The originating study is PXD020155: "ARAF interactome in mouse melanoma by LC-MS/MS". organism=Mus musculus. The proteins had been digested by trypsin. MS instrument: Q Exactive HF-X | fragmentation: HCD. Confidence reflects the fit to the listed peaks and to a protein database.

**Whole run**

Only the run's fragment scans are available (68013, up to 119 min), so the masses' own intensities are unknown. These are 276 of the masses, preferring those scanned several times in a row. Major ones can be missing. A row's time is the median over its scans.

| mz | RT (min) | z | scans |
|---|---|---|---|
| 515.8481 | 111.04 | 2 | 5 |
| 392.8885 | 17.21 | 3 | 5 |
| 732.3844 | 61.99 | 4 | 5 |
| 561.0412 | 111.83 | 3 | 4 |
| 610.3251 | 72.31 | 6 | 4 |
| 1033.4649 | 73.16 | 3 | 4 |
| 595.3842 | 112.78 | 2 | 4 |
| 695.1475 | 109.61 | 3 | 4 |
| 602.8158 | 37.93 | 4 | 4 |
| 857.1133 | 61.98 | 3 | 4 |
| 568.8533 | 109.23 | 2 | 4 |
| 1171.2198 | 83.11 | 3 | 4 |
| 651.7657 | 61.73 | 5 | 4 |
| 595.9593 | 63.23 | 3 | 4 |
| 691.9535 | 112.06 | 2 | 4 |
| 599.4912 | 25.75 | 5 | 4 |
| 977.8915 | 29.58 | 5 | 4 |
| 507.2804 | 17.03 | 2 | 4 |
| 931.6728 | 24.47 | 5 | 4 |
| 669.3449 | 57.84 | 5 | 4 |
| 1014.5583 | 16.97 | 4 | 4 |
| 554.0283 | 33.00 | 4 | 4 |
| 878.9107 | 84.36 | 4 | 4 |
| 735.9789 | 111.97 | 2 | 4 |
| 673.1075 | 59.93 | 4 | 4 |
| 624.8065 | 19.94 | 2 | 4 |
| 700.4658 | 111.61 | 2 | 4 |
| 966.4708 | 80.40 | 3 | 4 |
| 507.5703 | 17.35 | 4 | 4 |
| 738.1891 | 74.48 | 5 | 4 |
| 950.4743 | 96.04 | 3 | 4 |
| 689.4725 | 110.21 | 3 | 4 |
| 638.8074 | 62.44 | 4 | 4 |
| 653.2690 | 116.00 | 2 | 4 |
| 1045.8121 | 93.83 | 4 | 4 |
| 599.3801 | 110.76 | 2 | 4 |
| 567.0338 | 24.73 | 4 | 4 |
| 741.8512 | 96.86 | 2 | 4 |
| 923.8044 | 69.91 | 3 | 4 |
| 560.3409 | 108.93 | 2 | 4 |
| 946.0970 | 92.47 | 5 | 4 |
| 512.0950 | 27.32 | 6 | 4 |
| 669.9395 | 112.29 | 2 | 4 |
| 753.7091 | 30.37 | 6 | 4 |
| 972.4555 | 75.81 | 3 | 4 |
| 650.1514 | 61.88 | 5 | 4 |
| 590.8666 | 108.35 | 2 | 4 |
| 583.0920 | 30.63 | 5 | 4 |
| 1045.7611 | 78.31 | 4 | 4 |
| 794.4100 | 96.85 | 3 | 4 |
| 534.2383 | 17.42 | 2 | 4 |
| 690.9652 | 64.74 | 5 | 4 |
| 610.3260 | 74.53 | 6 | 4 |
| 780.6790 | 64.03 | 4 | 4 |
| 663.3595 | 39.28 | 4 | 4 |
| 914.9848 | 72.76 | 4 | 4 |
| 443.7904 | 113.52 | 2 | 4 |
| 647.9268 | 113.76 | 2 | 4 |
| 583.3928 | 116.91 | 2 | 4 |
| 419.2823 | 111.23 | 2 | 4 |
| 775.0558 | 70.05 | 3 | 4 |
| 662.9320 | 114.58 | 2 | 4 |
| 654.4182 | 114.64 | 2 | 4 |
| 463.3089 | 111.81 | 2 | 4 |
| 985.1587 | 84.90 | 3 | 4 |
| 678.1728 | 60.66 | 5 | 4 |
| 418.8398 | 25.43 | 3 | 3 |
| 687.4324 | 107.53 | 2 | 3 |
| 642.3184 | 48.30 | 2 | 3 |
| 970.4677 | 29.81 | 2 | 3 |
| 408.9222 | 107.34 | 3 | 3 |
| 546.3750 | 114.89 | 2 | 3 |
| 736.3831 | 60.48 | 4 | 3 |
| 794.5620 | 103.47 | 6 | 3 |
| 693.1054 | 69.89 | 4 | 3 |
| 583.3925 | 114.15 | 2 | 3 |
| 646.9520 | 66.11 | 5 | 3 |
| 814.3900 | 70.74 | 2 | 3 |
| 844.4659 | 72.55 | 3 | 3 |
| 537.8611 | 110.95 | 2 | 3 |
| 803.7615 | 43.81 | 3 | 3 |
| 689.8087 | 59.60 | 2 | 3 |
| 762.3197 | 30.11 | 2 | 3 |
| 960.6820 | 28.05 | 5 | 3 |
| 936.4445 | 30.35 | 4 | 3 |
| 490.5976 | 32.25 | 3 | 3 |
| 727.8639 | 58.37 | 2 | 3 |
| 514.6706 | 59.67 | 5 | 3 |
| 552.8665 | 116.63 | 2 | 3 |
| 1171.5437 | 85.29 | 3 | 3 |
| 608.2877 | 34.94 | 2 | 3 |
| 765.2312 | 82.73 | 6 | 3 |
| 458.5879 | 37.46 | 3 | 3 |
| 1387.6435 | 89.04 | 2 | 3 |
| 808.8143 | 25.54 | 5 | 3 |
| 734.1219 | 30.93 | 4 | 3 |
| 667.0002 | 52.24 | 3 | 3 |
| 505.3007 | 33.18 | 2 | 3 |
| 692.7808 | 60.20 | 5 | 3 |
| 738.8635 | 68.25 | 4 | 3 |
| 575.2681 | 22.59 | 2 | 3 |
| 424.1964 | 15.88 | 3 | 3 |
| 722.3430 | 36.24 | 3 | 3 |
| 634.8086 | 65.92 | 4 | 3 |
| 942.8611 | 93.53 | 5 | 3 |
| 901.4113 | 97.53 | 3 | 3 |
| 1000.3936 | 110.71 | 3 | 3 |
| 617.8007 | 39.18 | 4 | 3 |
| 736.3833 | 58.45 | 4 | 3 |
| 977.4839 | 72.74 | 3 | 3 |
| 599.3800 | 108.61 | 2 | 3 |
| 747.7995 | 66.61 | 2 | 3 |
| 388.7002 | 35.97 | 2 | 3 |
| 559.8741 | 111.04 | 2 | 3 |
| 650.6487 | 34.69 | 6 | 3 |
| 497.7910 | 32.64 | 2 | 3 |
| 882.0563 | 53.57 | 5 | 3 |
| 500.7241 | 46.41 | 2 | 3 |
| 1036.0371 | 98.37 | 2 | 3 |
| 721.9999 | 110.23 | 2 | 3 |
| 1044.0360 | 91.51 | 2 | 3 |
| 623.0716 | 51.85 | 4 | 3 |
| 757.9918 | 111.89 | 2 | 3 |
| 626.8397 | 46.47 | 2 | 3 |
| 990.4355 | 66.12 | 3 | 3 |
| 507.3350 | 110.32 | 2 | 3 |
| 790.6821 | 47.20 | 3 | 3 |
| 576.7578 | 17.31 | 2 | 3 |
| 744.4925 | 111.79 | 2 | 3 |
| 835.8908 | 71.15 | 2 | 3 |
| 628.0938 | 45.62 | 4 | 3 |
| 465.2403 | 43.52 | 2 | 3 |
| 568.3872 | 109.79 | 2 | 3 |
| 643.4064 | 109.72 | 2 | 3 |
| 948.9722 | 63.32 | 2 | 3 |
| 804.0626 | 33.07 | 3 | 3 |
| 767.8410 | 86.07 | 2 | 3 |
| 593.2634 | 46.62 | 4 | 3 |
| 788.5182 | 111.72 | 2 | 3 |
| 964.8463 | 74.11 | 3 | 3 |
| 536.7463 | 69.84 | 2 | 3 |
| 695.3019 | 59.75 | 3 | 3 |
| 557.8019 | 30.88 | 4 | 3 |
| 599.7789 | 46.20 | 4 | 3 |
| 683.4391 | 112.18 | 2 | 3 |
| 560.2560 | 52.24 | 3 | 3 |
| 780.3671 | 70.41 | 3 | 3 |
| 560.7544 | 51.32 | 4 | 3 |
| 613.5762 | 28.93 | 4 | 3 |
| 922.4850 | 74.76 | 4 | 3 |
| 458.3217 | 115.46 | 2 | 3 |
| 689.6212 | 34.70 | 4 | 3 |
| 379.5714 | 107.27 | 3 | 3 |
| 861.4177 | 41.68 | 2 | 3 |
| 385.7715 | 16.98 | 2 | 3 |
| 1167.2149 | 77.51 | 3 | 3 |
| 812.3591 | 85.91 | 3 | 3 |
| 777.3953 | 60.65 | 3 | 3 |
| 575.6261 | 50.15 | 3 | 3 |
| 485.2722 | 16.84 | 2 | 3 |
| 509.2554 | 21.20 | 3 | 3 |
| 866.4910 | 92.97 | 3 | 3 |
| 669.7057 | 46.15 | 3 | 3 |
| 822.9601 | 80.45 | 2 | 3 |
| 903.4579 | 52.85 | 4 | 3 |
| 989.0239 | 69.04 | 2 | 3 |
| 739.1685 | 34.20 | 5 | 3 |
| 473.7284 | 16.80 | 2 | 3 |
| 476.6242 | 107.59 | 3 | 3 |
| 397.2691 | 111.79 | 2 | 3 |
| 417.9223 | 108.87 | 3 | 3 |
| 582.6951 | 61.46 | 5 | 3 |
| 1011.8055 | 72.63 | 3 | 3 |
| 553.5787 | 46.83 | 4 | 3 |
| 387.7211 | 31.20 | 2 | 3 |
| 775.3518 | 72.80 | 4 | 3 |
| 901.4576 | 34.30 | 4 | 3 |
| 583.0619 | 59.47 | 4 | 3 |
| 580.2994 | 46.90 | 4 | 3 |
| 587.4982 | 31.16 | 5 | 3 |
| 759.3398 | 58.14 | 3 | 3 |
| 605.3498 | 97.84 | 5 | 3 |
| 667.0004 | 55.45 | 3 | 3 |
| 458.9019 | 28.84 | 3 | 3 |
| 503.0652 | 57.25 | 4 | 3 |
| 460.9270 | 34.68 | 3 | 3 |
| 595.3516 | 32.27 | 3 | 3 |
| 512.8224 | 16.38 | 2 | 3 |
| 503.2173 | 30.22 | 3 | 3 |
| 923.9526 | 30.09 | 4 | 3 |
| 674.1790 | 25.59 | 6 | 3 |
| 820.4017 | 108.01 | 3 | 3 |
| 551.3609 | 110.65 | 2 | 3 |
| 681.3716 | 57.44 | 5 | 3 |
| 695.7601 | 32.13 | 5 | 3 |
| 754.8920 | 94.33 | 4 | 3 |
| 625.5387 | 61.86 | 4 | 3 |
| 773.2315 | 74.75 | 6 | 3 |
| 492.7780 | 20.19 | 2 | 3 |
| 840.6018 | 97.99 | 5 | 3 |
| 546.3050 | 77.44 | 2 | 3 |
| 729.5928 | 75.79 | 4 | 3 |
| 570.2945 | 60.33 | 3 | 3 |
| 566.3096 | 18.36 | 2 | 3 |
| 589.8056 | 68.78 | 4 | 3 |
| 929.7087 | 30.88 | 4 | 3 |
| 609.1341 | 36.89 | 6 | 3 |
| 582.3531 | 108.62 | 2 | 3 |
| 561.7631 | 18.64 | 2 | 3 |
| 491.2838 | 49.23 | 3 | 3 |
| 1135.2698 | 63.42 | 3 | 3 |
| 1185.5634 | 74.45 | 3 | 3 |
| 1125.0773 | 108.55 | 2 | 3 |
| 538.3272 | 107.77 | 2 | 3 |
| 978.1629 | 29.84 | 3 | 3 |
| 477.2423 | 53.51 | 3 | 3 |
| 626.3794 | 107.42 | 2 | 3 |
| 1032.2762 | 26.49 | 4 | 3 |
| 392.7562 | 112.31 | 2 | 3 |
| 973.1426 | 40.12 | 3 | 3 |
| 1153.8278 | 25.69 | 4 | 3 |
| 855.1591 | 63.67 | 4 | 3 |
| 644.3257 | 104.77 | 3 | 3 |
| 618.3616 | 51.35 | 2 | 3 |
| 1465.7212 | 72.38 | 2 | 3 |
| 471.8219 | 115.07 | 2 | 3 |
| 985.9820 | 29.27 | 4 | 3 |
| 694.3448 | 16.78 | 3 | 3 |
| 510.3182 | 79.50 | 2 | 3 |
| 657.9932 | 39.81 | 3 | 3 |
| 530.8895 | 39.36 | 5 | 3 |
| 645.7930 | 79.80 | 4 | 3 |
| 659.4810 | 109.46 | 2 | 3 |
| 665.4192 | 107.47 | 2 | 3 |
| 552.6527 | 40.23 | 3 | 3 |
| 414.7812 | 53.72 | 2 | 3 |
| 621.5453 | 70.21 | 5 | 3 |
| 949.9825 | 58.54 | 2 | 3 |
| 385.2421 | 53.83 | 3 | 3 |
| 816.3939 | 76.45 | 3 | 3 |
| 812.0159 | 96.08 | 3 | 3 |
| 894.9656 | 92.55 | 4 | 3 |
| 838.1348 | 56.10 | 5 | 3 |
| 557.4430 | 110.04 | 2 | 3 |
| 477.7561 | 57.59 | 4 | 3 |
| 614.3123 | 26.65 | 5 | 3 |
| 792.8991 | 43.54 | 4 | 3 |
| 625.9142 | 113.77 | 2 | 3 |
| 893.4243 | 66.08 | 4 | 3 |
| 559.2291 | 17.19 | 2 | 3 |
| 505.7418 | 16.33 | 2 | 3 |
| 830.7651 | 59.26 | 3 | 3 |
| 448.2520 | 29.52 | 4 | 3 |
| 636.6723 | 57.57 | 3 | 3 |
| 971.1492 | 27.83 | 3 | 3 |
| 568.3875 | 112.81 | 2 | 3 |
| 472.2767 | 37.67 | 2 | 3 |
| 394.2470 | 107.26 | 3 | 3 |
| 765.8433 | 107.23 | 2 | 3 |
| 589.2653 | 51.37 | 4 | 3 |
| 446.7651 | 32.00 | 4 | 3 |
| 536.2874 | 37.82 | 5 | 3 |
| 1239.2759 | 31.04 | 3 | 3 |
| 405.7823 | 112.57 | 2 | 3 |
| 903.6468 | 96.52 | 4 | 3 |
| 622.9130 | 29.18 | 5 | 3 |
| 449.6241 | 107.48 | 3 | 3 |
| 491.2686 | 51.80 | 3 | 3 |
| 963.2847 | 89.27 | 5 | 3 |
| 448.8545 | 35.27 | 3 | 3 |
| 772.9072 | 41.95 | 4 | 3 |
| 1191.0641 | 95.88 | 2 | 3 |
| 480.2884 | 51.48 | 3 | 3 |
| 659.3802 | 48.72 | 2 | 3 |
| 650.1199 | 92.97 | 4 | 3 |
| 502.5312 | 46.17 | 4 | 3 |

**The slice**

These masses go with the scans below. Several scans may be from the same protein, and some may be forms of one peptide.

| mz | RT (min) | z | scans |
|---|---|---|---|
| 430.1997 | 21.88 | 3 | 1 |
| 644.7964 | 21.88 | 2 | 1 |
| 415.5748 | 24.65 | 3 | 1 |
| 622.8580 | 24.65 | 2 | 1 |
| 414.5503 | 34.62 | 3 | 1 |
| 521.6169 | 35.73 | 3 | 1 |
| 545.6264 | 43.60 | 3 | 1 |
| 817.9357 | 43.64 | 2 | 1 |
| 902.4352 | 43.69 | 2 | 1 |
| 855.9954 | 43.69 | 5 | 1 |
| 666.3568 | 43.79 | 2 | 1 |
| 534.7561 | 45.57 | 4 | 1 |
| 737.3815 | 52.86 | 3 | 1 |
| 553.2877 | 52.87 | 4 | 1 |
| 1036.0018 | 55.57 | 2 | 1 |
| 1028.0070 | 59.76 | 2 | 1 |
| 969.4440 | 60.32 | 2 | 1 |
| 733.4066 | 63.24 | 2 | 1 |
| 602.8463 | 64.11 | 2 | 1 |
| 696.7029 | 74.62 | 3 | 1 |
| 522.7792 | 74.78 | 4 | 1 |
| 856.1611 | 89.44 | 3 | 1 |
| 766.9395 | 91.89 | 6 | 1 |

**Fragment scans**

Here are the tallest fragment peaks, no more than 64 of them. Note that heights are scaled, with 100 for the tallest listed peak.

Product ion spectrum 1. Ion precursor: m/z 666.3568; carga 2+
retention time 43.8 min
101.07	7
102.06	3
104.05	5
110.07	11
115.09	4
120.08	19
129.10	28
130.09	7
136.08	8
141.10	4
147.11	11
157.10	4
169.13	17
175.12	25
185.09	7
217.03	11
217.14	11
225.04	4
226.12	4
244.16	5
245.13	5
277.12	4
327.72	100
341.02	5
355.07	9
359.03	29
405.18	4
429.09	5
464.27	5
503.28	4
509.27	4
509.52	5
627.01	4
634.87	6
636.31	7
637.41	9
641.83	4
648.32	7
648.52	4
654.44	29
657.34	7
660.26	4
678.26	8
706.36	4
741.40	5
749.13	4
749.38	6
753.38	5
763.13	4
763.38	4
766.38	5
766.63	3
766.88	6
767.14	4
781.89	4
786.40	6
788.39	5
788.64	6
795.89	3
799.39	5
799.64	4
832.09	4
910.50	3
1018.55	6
Possible peptides:
#1 AGFEASDPRIIR, strong
Peak assignments: 101.07 (a2), 102.06 (imm. E), 120.08 (imm. F), 175.12 (y1), 405.18 (b4), 464.27 (y8 2+), 637.41 (y5-NH3), 654.44 (y5), 660.26 (b7-H2O), 910.50 (y8-NH3)

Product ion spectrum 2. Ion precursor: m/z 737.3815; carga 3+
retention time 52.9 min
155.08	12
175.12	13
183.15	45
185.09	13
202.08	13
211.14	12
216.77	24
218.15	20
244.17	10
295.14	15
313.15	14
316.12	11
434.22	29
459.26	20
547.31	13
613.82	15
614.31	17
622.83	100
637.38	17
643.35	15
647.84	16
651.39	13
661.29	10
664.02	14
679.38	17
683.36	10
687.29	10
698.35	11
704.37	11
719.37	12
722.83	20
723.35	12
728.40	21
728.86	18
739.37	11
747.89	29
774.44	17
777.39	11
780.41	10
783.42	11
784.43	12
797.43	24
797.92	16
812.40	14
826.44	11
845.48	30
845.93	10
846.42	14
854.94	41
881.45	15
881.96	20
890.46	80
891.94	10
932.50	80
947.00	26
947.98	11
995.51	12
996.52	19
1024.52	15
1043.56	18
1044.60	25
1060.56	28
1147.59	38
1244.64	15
Possible peptides:
#1 YGPIADVSIVYDQQSRRSR, very strong
Peak assignments: 175.12 (y1), 459.26 (y7 2+), 664.02 (y17 3+), 698.35 (b7-H2O), 747.89 (y12 2+), 797.43 (y13 2+), 845.93 (y14-H2O 2+), 846.42 (y14-NH3 2+), 854.94 (y14 2+), 881.45 (y15-H2O 2+), 881.96 (y15-NH3 2+), 890.46 (y15 2+), 947.00 (y16 2+)

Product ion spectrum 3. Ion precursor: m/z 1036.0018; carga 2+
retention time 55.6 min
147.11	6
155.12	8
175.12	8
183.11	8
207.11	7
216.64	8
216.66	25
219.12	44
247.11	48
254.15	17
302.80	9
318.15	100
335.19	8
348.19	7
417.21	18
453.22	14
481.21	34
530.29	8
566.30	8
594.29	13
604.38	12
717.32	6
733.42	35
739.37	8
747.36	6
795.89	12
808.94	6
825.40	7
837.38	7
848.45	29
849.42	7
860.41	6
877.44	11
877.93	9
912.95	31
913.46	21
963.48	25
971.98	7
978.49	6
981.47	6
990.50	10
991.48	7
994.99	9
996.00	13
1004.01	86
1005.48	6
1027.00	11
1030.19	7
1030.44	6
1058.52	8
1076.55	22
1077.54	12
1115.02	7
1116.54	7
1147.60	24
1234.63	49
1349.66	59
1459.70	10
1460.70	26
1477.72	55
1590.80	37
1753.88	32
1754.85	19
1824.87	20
Possible peptides:
#1 M(+15.99)VAYLQDSALDDERLTSK, very strong
Peak assignments: 147.11 (y1), 183.11 (b2-CH4SO), 219.12 (a2), 247.11 (b2), 254.15 (b3-CH4SO), 318.15 (b3), 335.19 (y3), 348.19 (internal AYL), 417.21 (b4-CH4SO), 453.22 (a4), 481.21 (b4), 530.29 (b5-CH4SO), 566.30 (a5), 594.29 (b5), 604.38 (y5), 733.42 (y6), 739.37 (y13 2+), 795.89 (y14 2+), 837.38 (b7), 848.45 (y7), 860.41 (b15-NH3 2+), 877.44 (y15 2+), 912.95 (y16 2+), 963.48 (y8), 1004.01 (precursor-CH4SO 2+), 1027.00 (precursor-H2O 2+), 1076.55 (y9), 1147.60 (y10), 1234.63 (y11), 1349.66 (y12), 1459.70 (y13-H2O), 1460.70 (y13-NH3), 1477.72 (y13), 1590.80 (y14), 1753.88 (y15)

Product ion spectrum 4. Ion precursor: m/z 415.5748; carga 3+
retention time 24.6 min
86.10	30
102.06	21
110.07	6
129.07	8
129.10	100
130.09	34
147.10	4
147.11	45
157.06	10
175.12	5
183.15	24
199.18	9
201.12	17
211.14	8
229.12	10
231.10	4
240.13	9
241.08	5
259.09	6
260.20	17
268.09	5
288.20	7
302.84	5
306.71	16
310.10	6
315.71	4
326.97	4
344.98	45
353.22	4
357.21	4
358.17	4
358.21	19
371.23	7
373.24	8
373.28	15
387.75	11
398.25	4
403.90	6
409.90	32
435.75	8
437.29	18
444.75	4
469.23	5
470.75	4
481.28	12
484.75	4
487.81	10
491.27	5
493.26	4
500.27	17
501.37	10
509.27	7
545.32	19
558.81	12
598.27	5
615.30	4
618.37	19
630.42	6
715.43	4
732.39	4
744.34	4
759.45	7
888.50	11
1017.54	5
Possible peptides:
#1 KVEEEEKLLK, very strong
Peak assignments: 86.10 (imm. L/I), 102.06 (imm. E), 129.10 (y1-H2O), 130.09 (y1-NH3), 147.11 (y1), 201.12 (internal VE-CO), 211.14 (b2-NH3), 229.12 (internal VE), 231.10 (internal EE-CO), 241.08 (internal EE-H2O), 259.09 (internal EE), 260.20 (y2), 306.71 (y5-H2O 2+), 315.71 (y5 2+), 357.21 (b3), 371.23 (y6-H2O 2+), 373.28 (y3), 409.90 (precursor-NH3 3+), 435.75 (y7-H2O 2+), 444.75 (y7 2+), 469.23 (b4-NH3), 484.75 (b8-NH3 2+), 493.26 (b8 2+), 500.27 (y8-H2O 2+), 501.37 (y4), 509.27 (y8 2+), 558.81 (y9 2+), 598.27 (b5-NH3), 615.30 (b5), 630.42 (y5), 744.34 (b6), 759.45 (y6), 888.50 (y7), 1017.54 (y8)

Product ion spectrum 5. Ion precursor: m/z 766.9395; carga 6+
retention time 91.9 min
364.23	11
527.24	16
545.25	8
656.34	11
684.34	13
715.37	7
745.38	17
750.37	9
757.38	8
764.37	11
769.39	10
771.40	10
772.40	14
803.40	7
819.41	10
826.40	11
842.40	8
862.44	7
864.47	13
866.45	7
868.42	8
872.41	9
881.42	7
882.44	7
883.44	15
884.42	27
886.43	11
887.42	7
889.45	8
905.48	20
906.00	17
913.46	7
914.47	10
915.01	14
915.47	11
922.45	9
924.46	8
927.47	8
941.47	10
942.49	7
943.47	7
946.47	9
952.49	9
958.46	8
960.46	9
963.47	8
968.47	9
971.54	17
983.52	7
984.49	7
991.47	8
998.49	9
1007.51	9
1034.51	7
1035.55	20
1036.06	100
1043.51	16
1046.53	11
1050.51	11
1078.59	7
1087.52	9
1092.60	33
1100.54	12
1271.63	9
Possible peptides: no confident match

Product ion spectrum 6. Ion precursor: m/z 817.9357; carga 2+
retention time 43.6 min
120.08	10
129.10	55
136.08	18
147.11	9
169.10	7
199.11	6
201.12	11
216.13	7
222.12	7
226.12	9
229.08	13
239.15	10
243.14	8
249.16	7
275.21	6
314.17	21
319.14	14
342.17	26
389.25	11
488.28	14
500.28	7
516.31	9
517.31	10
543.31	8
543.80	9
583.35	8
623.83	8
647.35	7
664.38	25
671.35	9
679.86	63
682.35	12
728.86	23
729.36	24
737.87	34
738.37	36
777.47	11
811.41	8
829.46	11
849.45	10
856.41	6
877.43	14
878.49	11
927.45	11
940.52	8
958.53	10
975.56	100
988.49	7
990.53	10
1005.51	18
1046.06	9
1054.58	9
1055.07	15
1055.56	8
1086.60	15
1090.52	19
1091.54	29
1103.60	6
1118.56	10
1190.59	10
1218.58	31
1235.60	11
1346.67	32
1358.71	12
Possible peptides:
#1 LYPAVNQHETPLPR, strong
Peak assignments: 136.08 (imm. Y), 249.16 (a2), 583.35 (y5), 671.35 (y12-NH3 2+), 679.86 (y12 2+), 682.35 (b12 2+), 849.45 (y7), 1091.54 (y9), 1346.67 (b12-NH3), 1358.71 (y12)

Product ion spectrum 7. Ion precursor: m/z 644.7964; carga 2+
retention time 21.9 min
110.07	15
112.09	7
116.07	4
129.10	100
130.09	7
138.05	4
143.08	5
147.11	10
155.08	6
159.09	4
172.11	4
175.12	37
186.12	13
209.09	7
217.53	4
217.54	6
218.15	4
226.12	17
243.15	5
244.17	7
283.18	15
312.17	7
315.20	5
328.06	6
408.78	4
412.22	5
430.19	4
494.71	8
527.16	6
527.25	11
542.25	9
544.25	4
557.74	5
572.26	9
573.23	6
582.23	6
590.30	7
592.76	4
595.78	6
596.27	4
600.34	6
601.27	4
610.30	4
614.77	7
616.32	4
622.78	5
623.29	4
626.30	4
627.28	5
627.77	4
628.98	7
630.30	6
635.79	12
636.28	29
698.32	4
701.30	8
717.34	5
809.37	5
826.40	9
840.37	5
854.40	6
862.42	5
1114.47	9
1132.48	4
Possible peptides:
#1 STGWREHMER, very strong
Peak assignments: 110.07 (imm. H), 112.09 (imm. R-NH3), 159.09 (imm. W), 175.12 (y1), 542.25 (y8-NH3 2+), 557.74 (b9 2+), 572.26 (y4), 592.76 (y9-NH3 2+), 601.27 (y9 2+), 635.79 (precursor-H2O 2+), 636.28 (precursor-NH3 2+), 701.30 (y5), 717.34 (b6), 826.40 (a7), 840.37 (y6-NH3), 854.40 (b7), 1114.47 (b9)

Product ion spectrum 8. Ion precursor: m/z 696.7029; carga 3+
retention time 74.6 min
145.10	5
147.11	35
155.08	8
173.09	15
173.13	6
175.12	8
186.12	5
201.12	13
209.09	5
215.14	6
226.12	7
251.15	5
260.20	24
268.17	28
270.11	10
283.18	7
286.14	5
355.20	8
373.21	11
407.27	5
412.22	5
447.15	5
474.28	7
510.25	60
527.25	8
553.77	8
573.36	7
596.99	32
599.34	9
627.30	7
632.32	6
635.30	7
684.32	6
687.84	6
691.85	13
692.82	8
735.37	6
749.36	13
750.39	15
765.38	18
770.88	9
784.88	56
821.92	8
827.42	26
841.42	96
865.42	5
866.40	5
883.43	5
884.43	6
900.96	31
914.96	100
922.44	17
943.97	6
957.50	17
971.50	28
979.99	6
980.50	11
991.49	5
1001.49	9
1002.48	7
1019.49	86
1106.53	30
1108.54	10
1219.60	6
Possible peptides:
#1 LADYRYGREEMLALFLK, strong
Peak assignments: 147.11 (y1), 260.20 (y2), 407.27 (y3), 553.77 (b9-H2O 2+), 596.99 (y14 3+), 627.30 (b10 2+), 692.82 (b11 2+), 749.36 (b12 2+), 784.88 (b13 2+), 841.42 (b14 2+), 914.96 (b15 2+), 943.97 (y15-NH3 2+), 971.50 (b16 2+)

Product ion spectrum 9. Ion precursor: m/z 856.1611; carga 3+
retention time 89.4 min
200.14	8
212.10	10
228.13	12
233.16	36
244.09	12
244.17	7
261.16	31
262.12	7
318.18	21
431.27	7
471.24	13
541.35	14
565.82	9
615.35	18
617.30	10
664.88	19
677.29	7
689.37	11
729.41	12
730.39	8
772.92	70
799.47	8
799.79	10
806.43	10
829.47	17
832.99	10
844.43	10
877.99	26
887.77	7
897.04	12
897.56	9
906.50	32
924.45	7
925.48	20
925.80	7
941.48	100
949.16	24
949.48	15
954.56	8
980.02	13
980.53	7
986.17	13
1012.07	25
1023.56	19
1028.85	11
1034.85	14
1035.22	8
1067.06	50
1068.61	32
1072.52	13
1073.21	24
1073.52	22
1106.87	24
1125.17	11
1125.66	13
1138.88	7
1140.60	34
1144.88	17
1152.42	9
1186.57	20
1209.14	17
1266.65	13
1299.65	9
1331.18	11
Possible peptides:
#1 GLFIIDDKGILRQITINDLPVGR, strong
Peak assignments: 318.18 (b3), 431.27 (b4), 541.35 (y5), 832.99 (y15 2+), 897.04 (y16 2+), 954.56 (y17 2+), 1012.07 (y18 2+), 1068.61 (y19 2+)

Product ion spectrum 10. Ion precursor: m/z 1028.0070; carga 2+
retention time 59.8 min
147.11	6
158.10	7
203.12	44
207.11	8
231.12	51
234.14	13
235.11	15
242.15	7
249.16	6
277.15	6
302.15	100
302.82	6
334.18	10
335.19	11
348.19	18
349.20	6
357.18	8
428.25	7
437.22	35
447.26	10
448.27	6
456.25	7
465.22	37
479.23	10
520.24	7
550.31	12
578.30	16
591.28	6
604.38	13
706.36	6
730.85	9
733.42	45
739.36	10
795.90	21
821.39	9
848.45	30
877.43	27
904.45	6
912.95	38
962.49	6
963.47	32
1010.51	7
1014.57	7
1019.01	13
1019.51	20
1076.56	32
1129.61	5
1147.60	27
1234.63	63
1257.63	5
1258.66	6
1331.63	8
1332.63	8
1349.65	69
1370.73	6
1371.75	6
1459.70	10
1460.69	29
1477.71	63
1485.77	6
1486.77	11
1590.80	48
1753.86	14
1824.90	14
Compared with scan 3, the neutral mass is about 15.99 Da lighter. Shared peaks include scan 3's y12, y13, y13 2+, y14, y14 2+, y15, y15 2+ and y16 2+. Moved by the same mass: scan 3's b2 to 231.12, b3 to 302.15, b4 to 465.22, b5 to 578.30, b7 to 821.39.
Possible peptides:
#1 MVAYLQDSALDDERLTSK, very strong
Peak assignments: 147.11 (y1), 203.12 (a2), 207.11 (internal AY-CO), 231.12 (b2), 234.14 (y2), 235.11 (internal AY), 242.15 (internal LQ), 249.16 (internal YL-CO), 277.15 (internal YL), 302.15 (b3), 334.18 (internal VAY), 335.19 (y3), 348.19 (internal AYL), 357.18 (internal LQD), 437.22 (a4), 447.26 (internal VAYL), 448.27 (y4), 465.22 (b4), 520.24 (internal YLQD), 550.31 (a5), 578.30 (b5), 604.38 (y5), 706.36 (b6), 730.85 (y13-NH3 2+), 733.42 (y6), 739.36 (y13 2+), 795.90 (y14 2+), 821.39 (b7), 848.45 (y7), 877.43 (y15 2+), 904.45 (y16-NH3 2+), 912.95 (y16 2+), 962.49 (y17 2+), 963.47 (y8), 1076.56 (y9), 1147.60 (y10), 1234.63 (y11), 1332.63 (y12-NH3), 1349.65 (y12), 1459.70 (y13-H2O), 1460.69 (y13-NH3), 1477.71 (y13), 1590.80 (y14), 1753.86 (y15), 1824.90 (y16)

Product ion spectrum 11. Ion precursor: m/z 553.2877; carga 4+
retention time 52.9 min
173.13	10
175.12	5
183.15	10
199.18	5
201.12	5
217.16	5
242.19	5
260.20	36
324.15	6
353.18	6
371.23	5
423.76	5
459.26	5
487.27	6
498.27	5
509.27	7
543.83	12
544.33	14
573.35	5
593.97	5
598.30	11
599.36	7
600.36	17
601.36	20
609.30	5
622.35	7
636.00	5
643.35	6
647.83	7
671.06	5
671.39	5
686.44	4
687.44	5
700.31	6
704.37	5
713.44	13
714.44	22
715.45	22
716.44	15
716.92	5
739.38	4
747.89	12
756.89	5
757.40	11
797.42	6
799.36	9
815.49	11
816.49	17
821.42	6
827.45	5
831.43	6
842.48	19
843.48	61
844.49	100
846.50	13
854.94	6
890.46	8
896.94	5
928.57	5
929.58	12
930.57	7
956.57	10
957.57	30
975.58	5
The same neutral mass as scan 2, in a different charge state and at about the same time. Shared peaks include scan 2's y1, y7 2+, y12 2+, y13 2+, y14 2+ and y15 2+.
Possible peptides:
#1 YGPIADVSIVYDQQSRRSR, strong
Peak assignments: 175.12 (y1), 459.26 (y7 2+), 498.27 (y17 4+), 593.97 (y15 3+), 598.30 (y9 2+), 647.83 (y10 2+), 704.37 (y11 2+), 739.38 (y12-NH3 2+), 747.89 (y12 2+), 797.42 (y13 2+), 854.94 (y14 2+), 890.46 (y15 2+), 896.94 (b16 2+)

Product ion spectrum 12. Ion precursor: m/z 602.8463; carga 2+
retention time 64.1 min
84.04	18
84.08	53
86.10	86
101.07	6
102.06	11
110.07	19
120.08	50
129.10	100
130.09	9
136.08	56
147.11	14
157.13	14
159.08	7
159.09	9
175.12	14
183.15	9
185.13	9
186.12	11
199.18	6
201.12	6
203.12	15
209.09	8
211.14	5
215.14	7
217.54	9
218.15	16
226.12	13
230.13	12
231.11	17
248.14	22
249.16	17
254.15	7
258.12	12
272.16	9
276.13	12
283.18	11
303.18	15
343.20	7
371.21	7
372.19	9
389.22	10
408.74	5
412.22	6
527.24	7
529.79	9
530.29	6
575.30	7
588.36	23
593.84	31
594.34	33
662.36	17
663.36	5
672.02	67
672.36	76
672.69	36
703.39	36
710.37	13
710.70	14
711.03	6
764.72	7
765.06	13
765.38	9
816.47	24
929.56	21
Possible peptides:
#1 QFLIDWVRK, very strong
Peak assignments: 84.04 (imm. Q-NH3), 84.08 (imm. K-NH3), 86.10 (imm. L/I), 101.07 (a1), 120.08 (imm. F), 129.10 (y1-H2O), 130.09 (y1-NH3), 147.11 (y1), 159.09 (imm. W), 248.14 (a2), 258.12 (b2-H2O), 276.13 (b2), 371.21 (b3-H2O), 372.19 (b3-NH3), 389.22 (b3), 408.74 (y6 2+), 529.79 (b8 2+), 588.36 (y4), 593.84 (precursor-H2O 2+), 594.34 (precursor-NH3 2+), 703.39 (y5), 816.47 (y6), 929.56 (y7)

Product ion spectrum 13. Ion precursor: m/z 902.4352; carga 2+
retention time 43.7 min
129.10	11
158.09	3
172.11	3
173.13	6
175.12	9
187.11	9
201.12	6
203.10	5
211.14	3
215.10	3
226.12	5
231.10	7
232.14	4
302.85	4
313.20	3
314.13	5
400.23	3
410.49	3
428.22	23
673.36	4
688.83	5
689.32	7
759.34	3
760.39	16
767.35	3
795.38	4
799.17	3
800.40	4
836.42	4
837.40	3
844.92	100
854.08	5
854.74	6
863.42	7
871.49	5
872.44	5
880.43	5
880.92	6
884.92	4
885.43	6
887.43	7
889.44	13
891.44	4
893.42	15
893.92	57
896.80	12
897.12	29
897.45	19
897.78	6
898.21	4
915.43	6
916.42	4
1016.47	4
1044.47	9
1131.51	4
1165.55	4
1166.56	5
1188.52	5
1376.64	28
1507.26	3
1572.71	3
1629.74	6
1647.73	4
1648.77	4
Possible peptides:
#1 DVGRPNFEESGPTSVGR, very strong
Peak assignments: 158.09 (y1-NH3), 175.12 (y1), 187.11 (a2), 215.10 (b2), 232.14 (y2), 313.20 (y3-H2O), 400.23 (y4-H2O), 428.22 (b4), 673.36 (y7), 688.83 (y13 2+), 689.32 (y13 2+ isotope), 760.39 (y8), 795.38 (y15 2+), 836.42 (y16-NH3 2+), 844.92 (y16 2+), 889.44 (y9), 893.42 (precursor-H2O 2+), 893.92 (precursor-NH3 2+), 915.43 (b8), 1016.47 (a9), 1044.47 (b9), 1131.51 (b10), 1165.55 (y11), 1188.52 (b11), 1376.64 (y13), 1572.71 (b15), 1629.74 (b16)

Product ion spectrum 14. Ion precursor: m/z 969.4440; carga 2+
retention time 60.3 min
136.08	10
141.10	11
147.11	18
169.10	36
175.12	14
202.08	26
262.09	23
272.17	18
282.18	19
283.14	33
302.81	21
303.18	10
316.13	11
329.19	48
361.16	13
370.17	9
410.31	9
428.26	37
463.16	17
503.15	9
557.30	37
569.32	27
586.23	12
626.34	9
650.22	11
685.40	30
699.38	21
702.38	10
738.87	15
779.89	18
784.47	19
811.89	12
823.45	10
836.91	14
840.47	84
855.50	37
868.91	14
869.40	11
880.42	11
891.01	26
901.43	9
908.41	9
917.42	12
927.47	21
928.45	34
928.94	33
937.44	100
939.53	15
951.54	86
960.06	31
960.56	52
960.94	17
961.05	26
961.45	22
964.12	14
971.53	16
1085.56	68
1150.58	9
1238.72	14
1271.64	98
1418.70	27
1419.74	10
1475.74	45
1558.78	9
Possible peptides:
#1 NSNM(+15.99)GFWDDAVKEVGPR, very strong
Peak assignments: 175.12 (y1), 202.08 (b2), 272.17 (y2), 316.13 (b3), 329.19 (y3), 428.26 (y4), 463.16 (b4), 503.15 (b5-NH3), 557.30 (y5), 650.22 (b6-NH3), 685.40 (y6), 779.89 (y14-CH4SO 2+), 784.47 (y7), 811.89 (y14 2+), 836.91 (y15-CH4SO 2+), 855.50 (y8), 868.91 (y15 2+), 937.44 (precursor-CH4SO 2+), 960.94 (precursor-NH3 2+), 961.45 (precursor-NH3 2+ isotope), 1085.56 (y10), 1271.64 (y11), 1418.70 (y12), 1475.74 (y13)

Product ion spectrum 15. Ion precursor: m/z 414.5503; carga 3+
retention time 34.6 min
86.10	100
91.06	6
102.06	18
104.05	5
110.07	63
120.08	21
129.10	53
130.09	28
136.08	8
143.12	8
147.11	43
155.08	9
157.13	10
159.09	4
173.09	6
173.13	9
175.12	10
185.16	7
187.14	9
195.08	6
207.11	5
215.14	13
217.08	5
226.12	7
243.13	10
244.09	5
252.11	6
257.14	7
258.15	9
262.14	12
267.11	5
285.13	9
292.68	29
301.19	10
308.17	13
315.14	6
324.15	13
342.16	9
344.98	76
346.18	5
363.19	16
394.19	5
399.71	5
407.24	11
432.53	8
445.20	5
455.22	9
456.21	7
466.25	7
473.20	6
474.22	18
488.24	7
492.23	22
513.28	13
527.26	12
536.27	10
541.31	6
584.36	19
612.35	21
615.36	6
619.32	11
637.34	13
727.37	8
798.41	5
Possible peptides:
#1 GIHVETLETDK, very strong
Peak assignments: 86.10 (imm. L/I), 102.06 (imm. E), 110.07 (imm. H), 129.10 (y1-H2O), 130.09 (y1-NH3), 143.12 (a2), 147.11 (y1), 173.09 (y3-H2O 2+), 187.14 (internal TL-CO), 215.14 (internal TL), 217.08 (internal TD), 243.13 (internal LE), 262.14 (y2), 308.17 (b3), 363.19 (y3), 407.24 (b4), 474.22 (y4-H2O), 492.23 (y4), 527.26 (y9-H2O 2+), 536.27 (b5), 619.32 (b6-H2O), 637.34 (b6)

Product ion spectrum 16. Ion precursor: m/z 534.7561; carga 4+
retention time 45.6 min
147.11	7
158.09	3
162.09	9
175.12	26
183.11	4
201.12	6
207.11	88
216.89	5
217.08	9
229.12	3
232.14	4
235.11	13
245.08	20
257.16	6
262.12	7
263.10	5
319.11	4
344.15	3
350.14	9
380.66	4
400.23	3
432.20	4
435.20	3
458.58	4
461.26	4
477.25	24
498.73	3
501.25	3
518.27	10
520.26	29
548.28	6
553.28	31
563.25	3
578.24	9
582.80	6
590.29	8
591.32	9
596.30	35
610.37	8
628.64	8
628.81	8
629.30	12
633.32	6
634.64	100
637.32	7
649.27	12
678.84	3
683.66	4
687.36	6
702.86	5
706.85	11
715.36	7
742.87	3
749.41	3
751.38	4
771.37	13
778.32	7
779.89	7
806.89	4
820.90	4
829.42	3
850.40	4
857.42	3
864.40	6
Possible peptides:
#1 SFDEVEGVFGR(+14.02)GGGREMHR, very weak
#2 SFDEVEGVFGRGGGR(+14.02)EMHR, very weak
Positional isomers that this scan does not fully resolve.
Peak assignments (first sequence): 158.09 (y1-NH3), 175.12 (y1), 201.12 (internal EV-CO), 207.11 (a2), 217.08 (internal DE-CO), 229.12 (internal EV), 235.11 (b2), 245.08 (internal DE), 263.10 (internal FD), 344.15 (internal DEV), 350.14 (b3), 477.25 (y13 3+), 520.26 (y14 3+), 553.28 (y15 3+), 596.30 (y16 3+), 628.81 (y11-NH3 2+), 634.64 (y17 3+), 637.32 (y11 2+), 683.66 (y18 3+), 706.85 (y13-NH3 2+), 715.36 (y13 2+), 771.37 (y14-NH3 2+), 779.89 (y14 2+), 820.90 (y15-NH3 2+), 829.42 (y15 2+)

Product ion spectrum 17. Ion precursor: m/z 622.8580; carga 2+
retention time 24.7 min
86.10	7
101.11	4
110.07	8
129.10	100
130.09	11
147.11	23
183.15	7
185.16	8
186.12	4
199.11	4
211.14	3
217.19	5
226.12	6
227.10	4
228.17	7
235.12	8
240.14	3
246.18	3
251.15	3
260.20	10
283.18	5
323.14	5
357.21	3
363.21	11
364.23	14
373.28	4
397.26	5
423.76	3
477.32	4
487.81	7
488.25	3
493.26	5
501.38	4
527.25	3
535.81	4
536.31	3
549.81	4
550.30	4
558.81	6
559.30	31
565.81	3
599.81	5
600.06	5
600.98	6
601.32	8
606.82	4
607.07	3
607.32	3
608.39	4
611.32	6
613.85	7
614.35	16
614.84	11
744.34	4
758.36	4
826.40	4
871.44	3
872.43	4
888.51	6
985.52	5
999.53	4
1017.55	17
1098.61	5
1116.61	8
Same neutral mass as scan 4, in a different charge state and at about the same time. The peaks in common include that scan's b8 2+, y1, y2, y3, y4, y7, y8 and y9 2+.
Possible peptides:
#1 KVEEEEKLLK, very strong
Peak assignments: 86.10 (imm. L/I), 101.11 (a1), 129.10 (y1-H2O), 130.09 (y1-NH3), 147.11 (y1), 211.14 (b2-NH3), 228.17 (b2), 260.20 (y2), 357.21 (b3), 373.28 (y3), 493.26 (b8 2+), 501.38 (y4), 549.81 (b9 2+), 550.30 (y9-NH3 2+), 558.81 (y9 2+), 613.85 (precursor-H2O 2+), 614.35 (precursor-NH3 2+), 744.34 (b6), 872.43 (b7), 888.51 (y7), 985.52 (b8), 999.53 (y8-H2O), 1017.55 (y8), 1098.61 (b9), 1116.61 (y9)

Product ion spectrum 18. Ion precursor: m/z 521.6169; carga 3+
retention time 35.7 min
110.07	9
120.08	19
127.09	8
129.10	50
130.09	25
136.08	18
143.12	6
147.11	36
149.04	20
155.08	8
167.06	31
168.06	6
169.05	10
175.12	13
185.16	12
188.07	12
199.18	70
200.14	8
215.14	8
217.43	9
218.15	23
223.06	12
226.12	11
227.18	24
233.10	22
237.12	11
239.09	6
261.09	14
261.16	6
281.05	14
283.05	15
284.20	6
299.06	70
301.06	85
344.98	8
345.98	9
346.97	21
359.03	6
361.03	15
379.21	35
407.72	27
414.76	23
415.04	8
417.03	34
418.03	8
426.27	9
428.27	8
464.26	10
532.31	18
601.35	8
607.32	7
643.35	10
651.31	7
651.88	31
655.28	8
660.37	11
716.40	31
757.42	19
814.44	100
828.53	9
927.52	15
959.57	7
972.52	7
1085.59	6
Possible peptides:
#1 METNKPRDLFIAK, very strong
Peak assignments: 120.08 (imm. F), 129.10 (y1-H2O), 130.09 (y1-NH3), 147.11 (y1), 200.14 (y2-H2O), 218.15 (y2), 233.10 (a2), 261.09 (b2), 601.35 (y10 2+), 651.88 (y11 2+), 716.40 (y12 2+), 959.57 (y8)
Probably mixed in: ILGPQGNTIK/2 at m/z 520.81, with 227.18 (b2), 284.20 (b3), 532.31 (y5), 757.42 (y7), 814.44 (y8), 927.52 (y9)

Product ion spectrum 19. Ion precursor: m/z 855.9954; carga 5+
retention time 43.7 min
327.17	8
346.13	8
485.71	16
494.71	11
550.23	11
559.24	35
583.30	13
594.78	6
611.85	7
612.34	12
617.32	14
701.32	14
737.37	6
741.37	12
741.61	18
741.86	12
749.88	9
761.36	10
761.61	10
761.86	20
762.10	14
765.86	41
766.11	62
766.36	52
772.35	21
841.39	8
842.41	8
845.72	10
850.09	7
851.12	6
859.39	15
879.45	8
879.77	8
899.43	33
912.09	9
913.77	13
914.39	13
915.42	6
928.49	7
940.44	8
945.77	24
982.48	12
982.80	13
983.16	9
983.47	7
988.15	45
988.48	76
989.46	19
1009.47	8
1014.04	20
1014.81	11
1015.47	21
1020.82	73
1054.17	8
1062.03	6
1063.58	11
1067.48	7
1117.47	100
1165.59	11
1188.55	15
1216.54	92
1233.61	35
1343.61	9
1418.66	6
Possible peptides:
#1 TDRAGAEASEEVPQTSLSSARPGT(+79.97)PSDHQPQEATQFERK, very weak
#2 TDRAGAEASEEVPQTS(+79.97)LSSARPGTPSDHQPQEATQFERK, very weak
#3 TDRAGAEASEEVPQTSLSS(+79.97)ARPGTPSDHQPQEATQFERK, very weak
#4 TDRAGAEASEEVPQTSLS(+79.97)SARPGTPSDHQPQEATQFERK, very weak
Positional isomers that this scan does not fully resolve.
Peak assignments (first sequence): 327.17 (internal PQT), 346.13 (internal SEE), 485.71 (b10-H2O 2+), 494.71 (b10 2+), 550.23 (b11-H2O 2+), 559.24 (b11 2+), 617.32 (y10 2+), 701.32 (b7), 741.37 (y12-NH3 2+), 749.88 (y12 2+), 772.35 (b8), 841.39 (b9-H2O), 859.39 (b9), 879.45 (y7), 899.43 (y15 2+), 912.09 (y24 3+), 915.42 (b18 2+), 945.77 (y25 3+), 988.48 (y26 3+), 1020.82 (y27 3+), 1117.47 (b11), 1188.55 (a12), 1216.54 (b12), 1233.61 (y10)

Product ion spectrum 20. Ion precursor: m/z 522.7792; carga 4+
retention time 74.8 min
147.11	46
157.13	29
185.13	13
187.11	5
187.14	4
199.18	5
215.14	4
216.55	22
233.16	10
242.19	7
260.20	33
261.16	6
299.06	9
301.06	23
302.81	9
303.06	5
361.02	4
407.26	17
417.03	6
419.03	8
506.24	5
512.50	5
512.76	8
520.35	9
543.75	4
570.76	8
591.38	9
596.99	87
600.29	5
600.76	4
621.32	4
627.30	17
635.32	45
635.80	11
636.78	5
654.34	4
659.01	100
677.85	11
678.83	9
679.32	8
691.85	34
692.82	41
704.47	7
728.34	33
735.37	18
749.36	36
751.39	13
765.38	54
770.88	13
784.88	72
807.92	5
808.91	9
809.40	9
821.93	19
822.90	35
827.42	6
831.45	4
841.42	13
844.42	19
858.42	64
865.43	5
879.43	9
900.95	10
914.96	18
Same neutral mass as scan 8, in a different charge state and at about the same time. The peaks in common include scan 8's b12 2+, b13 2+, b14 2+, b15 2+, y1, y2, y3 and y14 3+.
Possible peptides:
#1 LADYRYGREEMLALFLK, very strong
Peak assignments: 147.11 (y1), 157.13 (a2), 185.13 (b2), 233.16 (internal LF-CO), 242.19 (y2-H2O), 260.20 (y2), 261.16 (internal LF), 407.26 (y3), 506.24 (internal ADYR), 520.35 (y4), 591.38 (y5), 596.99 (y14 3+), 627.30 (b10 2+), 635.32 (y15 3+), 659.01 (y16 3+), 692.82 (b11 2+), 704.47 (y6), 749.36 (b12 2+), 784.88 (b13 2+), 841.42 (b14 2+), 914.96 (b15 2+)

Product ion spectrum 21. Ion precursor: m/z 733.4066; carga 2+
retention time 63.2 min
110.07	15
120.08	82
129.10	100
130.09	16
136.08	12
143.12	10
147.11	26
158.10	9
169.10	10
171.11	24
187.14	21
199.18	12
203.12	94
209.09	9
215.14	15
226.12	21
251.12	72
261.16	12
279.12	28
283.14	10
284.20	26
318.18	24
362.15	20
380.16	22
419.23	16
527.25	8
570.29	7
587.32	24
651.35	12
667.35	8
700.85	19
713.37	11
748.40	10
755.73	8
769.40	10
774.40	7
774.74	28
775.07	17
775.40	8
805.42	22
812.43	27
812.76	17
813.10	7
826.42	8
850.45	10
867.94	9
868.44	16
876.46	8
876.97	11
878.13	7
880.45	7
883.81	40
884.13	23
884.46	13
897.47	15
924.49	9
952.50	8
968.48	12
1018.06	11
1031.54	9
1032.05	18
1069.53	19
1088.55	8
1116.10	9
Possible peptides:
#1 AVLITYGPYAVNGK, very strong
Peak assignments: 129.10 (y1-H2O), 130.09 (y1-NH3), 136.08 (imm. Y), 143.12 (a2), 147.11 (y1), 171.11 (b2), 284.20 (b3), 318.18 (y3), 651.35 (y6), 748.40 (y7), 805.42 (y8), 968.48 (y9), 1069.53 (y10)
Probably mixed in: FMTLLGHSRPIWYVGRDPAAAPATGNK/4 at m/z 732.38, with 261.16 (y2), 279.12 (b2), 380.16 (b3), 419.23 (y4), 587.32 (y6), 897.47 (y10)

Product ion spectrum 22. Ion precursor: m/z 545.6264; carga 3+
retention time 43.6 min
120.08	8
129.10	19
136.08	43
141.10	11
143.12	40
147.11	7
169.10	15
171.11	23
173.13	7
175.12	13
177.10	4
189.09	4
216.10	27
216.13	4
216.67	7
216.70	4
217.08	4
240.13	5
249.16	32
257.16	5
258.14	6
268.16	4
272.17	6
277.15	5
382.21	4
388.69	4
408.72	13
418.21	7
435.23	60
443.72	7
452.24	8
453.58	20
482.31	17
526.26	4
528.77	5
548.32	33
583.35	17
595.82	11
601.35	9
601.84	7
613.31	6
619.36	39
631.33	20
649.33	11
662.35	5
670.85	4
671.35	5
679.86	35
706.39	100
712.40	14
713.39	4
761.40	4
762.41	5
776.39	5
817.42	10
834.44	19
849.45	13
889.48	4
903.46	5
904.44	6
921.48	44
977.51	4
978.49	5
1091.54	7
Same neutral mass as scan 6, in a different charge state and at about the same time. Recurring here: scan 6's y5, y7, y9 and y12 2+.
Possible peptides:
#1 LYPAVNQHETPLPR, very strong
Peak assignments: 136.08 (imm. Y), 175.12 (y1), 249.16 (a2), 268.16 (internal PAV), 272.17 (y2), 277.15 (b2), 382.21 (internal PAVN), 453.58 (y12 3+), 482.31 (y4), 583.35 (y5), 595.82 (y10 2+), 631.33 (y11 2+), 670.85 (y12-H2O 2+), 671.35 (y12-NH3 2+), 679.86 (y12 2+), 712.40 (y6), 761.40 (y13 2+), 849.45 (y7), 977.51 (y8), 1091.54 (y9)
Probably mixed in: GLSQSALPYR/2 at m/z 546.30, with 171.11 (b2), 258.14 (b3), 435.23 (y3), 548.32 (y4), 619.36 (y5), 706.39 (y6), 834.44 (y7), 921.48 (y8)

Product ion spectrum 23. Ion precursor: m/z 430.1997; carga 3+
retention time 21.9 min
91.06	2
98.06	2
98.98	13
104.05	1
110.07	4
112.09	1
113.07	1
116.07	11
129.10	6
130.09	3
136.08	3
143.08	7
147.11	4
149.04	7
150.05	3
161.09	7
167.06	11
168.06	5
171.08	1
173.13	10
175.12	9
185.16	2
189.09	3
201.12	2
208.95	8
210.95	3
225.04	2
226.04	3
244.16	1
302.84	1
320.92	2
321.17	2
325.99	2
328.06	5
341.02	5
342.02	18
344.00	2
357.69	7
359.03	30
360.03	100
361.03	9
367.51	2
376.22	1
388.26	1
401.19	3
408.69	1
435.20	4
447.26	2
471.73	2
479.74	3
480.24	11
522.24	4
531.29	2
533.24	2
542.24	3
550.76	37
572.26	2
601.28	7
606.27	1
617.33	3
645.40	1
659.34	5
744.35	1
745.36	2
Same neutral mass as scan 7, in a different charge state and at about the same time. Recurring here: that scan's y1, y4 and y9 2+.
Possible peptides:
#1 STGWREHMER, very strong
Peak assignments: 104.05 (imm. M), 110.07 (imm. H), 112.09 (imm. R-NH3), 161.09 (a2), 171.08 (b2-H2O), 175.12 (y1), 189.09 (b2), 367.51 (y8 3+), 401.19 (y9 3+), 435.20 (y3), 522.24 (y7 2+), 542.24 (y8-NH3 2+), 550.76 (y8 2+), 572.26 (y4), 601.28 (y9 2+)

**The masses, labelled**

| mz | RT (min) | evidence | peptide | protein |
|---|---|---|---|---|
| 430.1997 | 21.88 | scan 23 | STGWREHMER | Gigyf2 |
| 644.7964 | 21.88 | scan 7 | STGWREHMER | Gigyf2 |
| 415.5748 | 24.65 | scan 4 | KVEEEEKLLK | Gigyf2 |
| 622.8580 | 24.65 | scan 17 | KVEEEEKLLK | Gigyf2 |
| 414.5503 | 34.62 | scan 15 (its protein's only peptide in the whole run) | GIHVETLETDK | Parn (rests on one peptide) |
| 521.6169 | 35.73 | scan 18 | METNKPRDLFIAK | Dhx29 |
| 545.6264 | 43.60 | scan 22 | LYPAVNQHETPLPR | Ranbp10 |
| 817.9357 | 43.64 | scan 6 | LYPAVNQHETPLPR | Ranbp10 |
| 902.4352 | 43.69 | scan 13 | DVGRPNFEESGPTSVGR | Gigyf2 |
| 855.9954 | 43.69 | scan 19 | TDRAGAEASEEVPQTSLSSARPGT(+79.97)PSDHQPQEATQFERK (only a guess) | Gigyf2, if the peptide is right |
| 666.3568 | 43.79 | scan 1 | AGFEASDPRIIR | Taf10 |
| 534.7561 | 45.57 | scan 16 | SFDEVEGVFGR(+14.02)GGGREMHR (only a guess) | Gigyf2, if the peptide is right |
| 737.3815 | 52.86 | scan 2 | YGPIADVSIVYDQQSRRSR | Tra2b |
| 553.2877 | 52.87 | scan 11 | YGPIADVSIVYDQQSRRSR | Tra2b |
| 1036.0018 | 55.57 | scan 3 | M(+15.99)VAYLQDSALDDERLTSK | Gigyf2 |
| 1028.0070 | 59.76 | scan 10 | MVAYLQDSALDDERLTSK | Gigyf2 |
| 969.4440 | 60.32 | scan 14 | NSNM(+15.99)GFWDDAVKEVGPR | Gigyf2 |
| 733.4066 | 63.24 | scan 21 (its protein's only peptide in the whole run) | AVLITYGPYAVNGK | Mettl26 (rests on one peptide) |
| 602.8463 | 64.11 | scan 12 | QFLIDWVRK | Dhx29 |
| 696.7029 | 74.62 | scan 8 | LADYRYGREEMLALFLK | Gigyf2 |
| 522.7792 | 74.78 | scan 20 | LADYRYGREEMLALFLK | Gigyf2 |
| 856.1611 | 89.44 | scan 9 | GLFIIDDKGILRQITINDLPVGR | Prdx1 |
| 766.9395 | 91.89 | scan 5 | unlabelled | - |

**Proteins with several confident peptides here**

- Scans 3, 4, 7, 8, 10, 13, 14, 17, 20 and 23: 6 peptides of GRB10-interacting GYF protein 2 (Gigyf2, Q6Y7W8). These scans cover residues 38-54, 177-193, 243-252, 499-516, 1079-1095 and 1120-1129 of its 1291 residues. Scans 16 and 19 may belong here too.
- Scans 12 and 18: 2 peptides of ATP-dependent RNA helicase DHX29 (Dhx29, Q6PGC1). These scans cover residues 379-387 and 480-492 of its 1365 residues.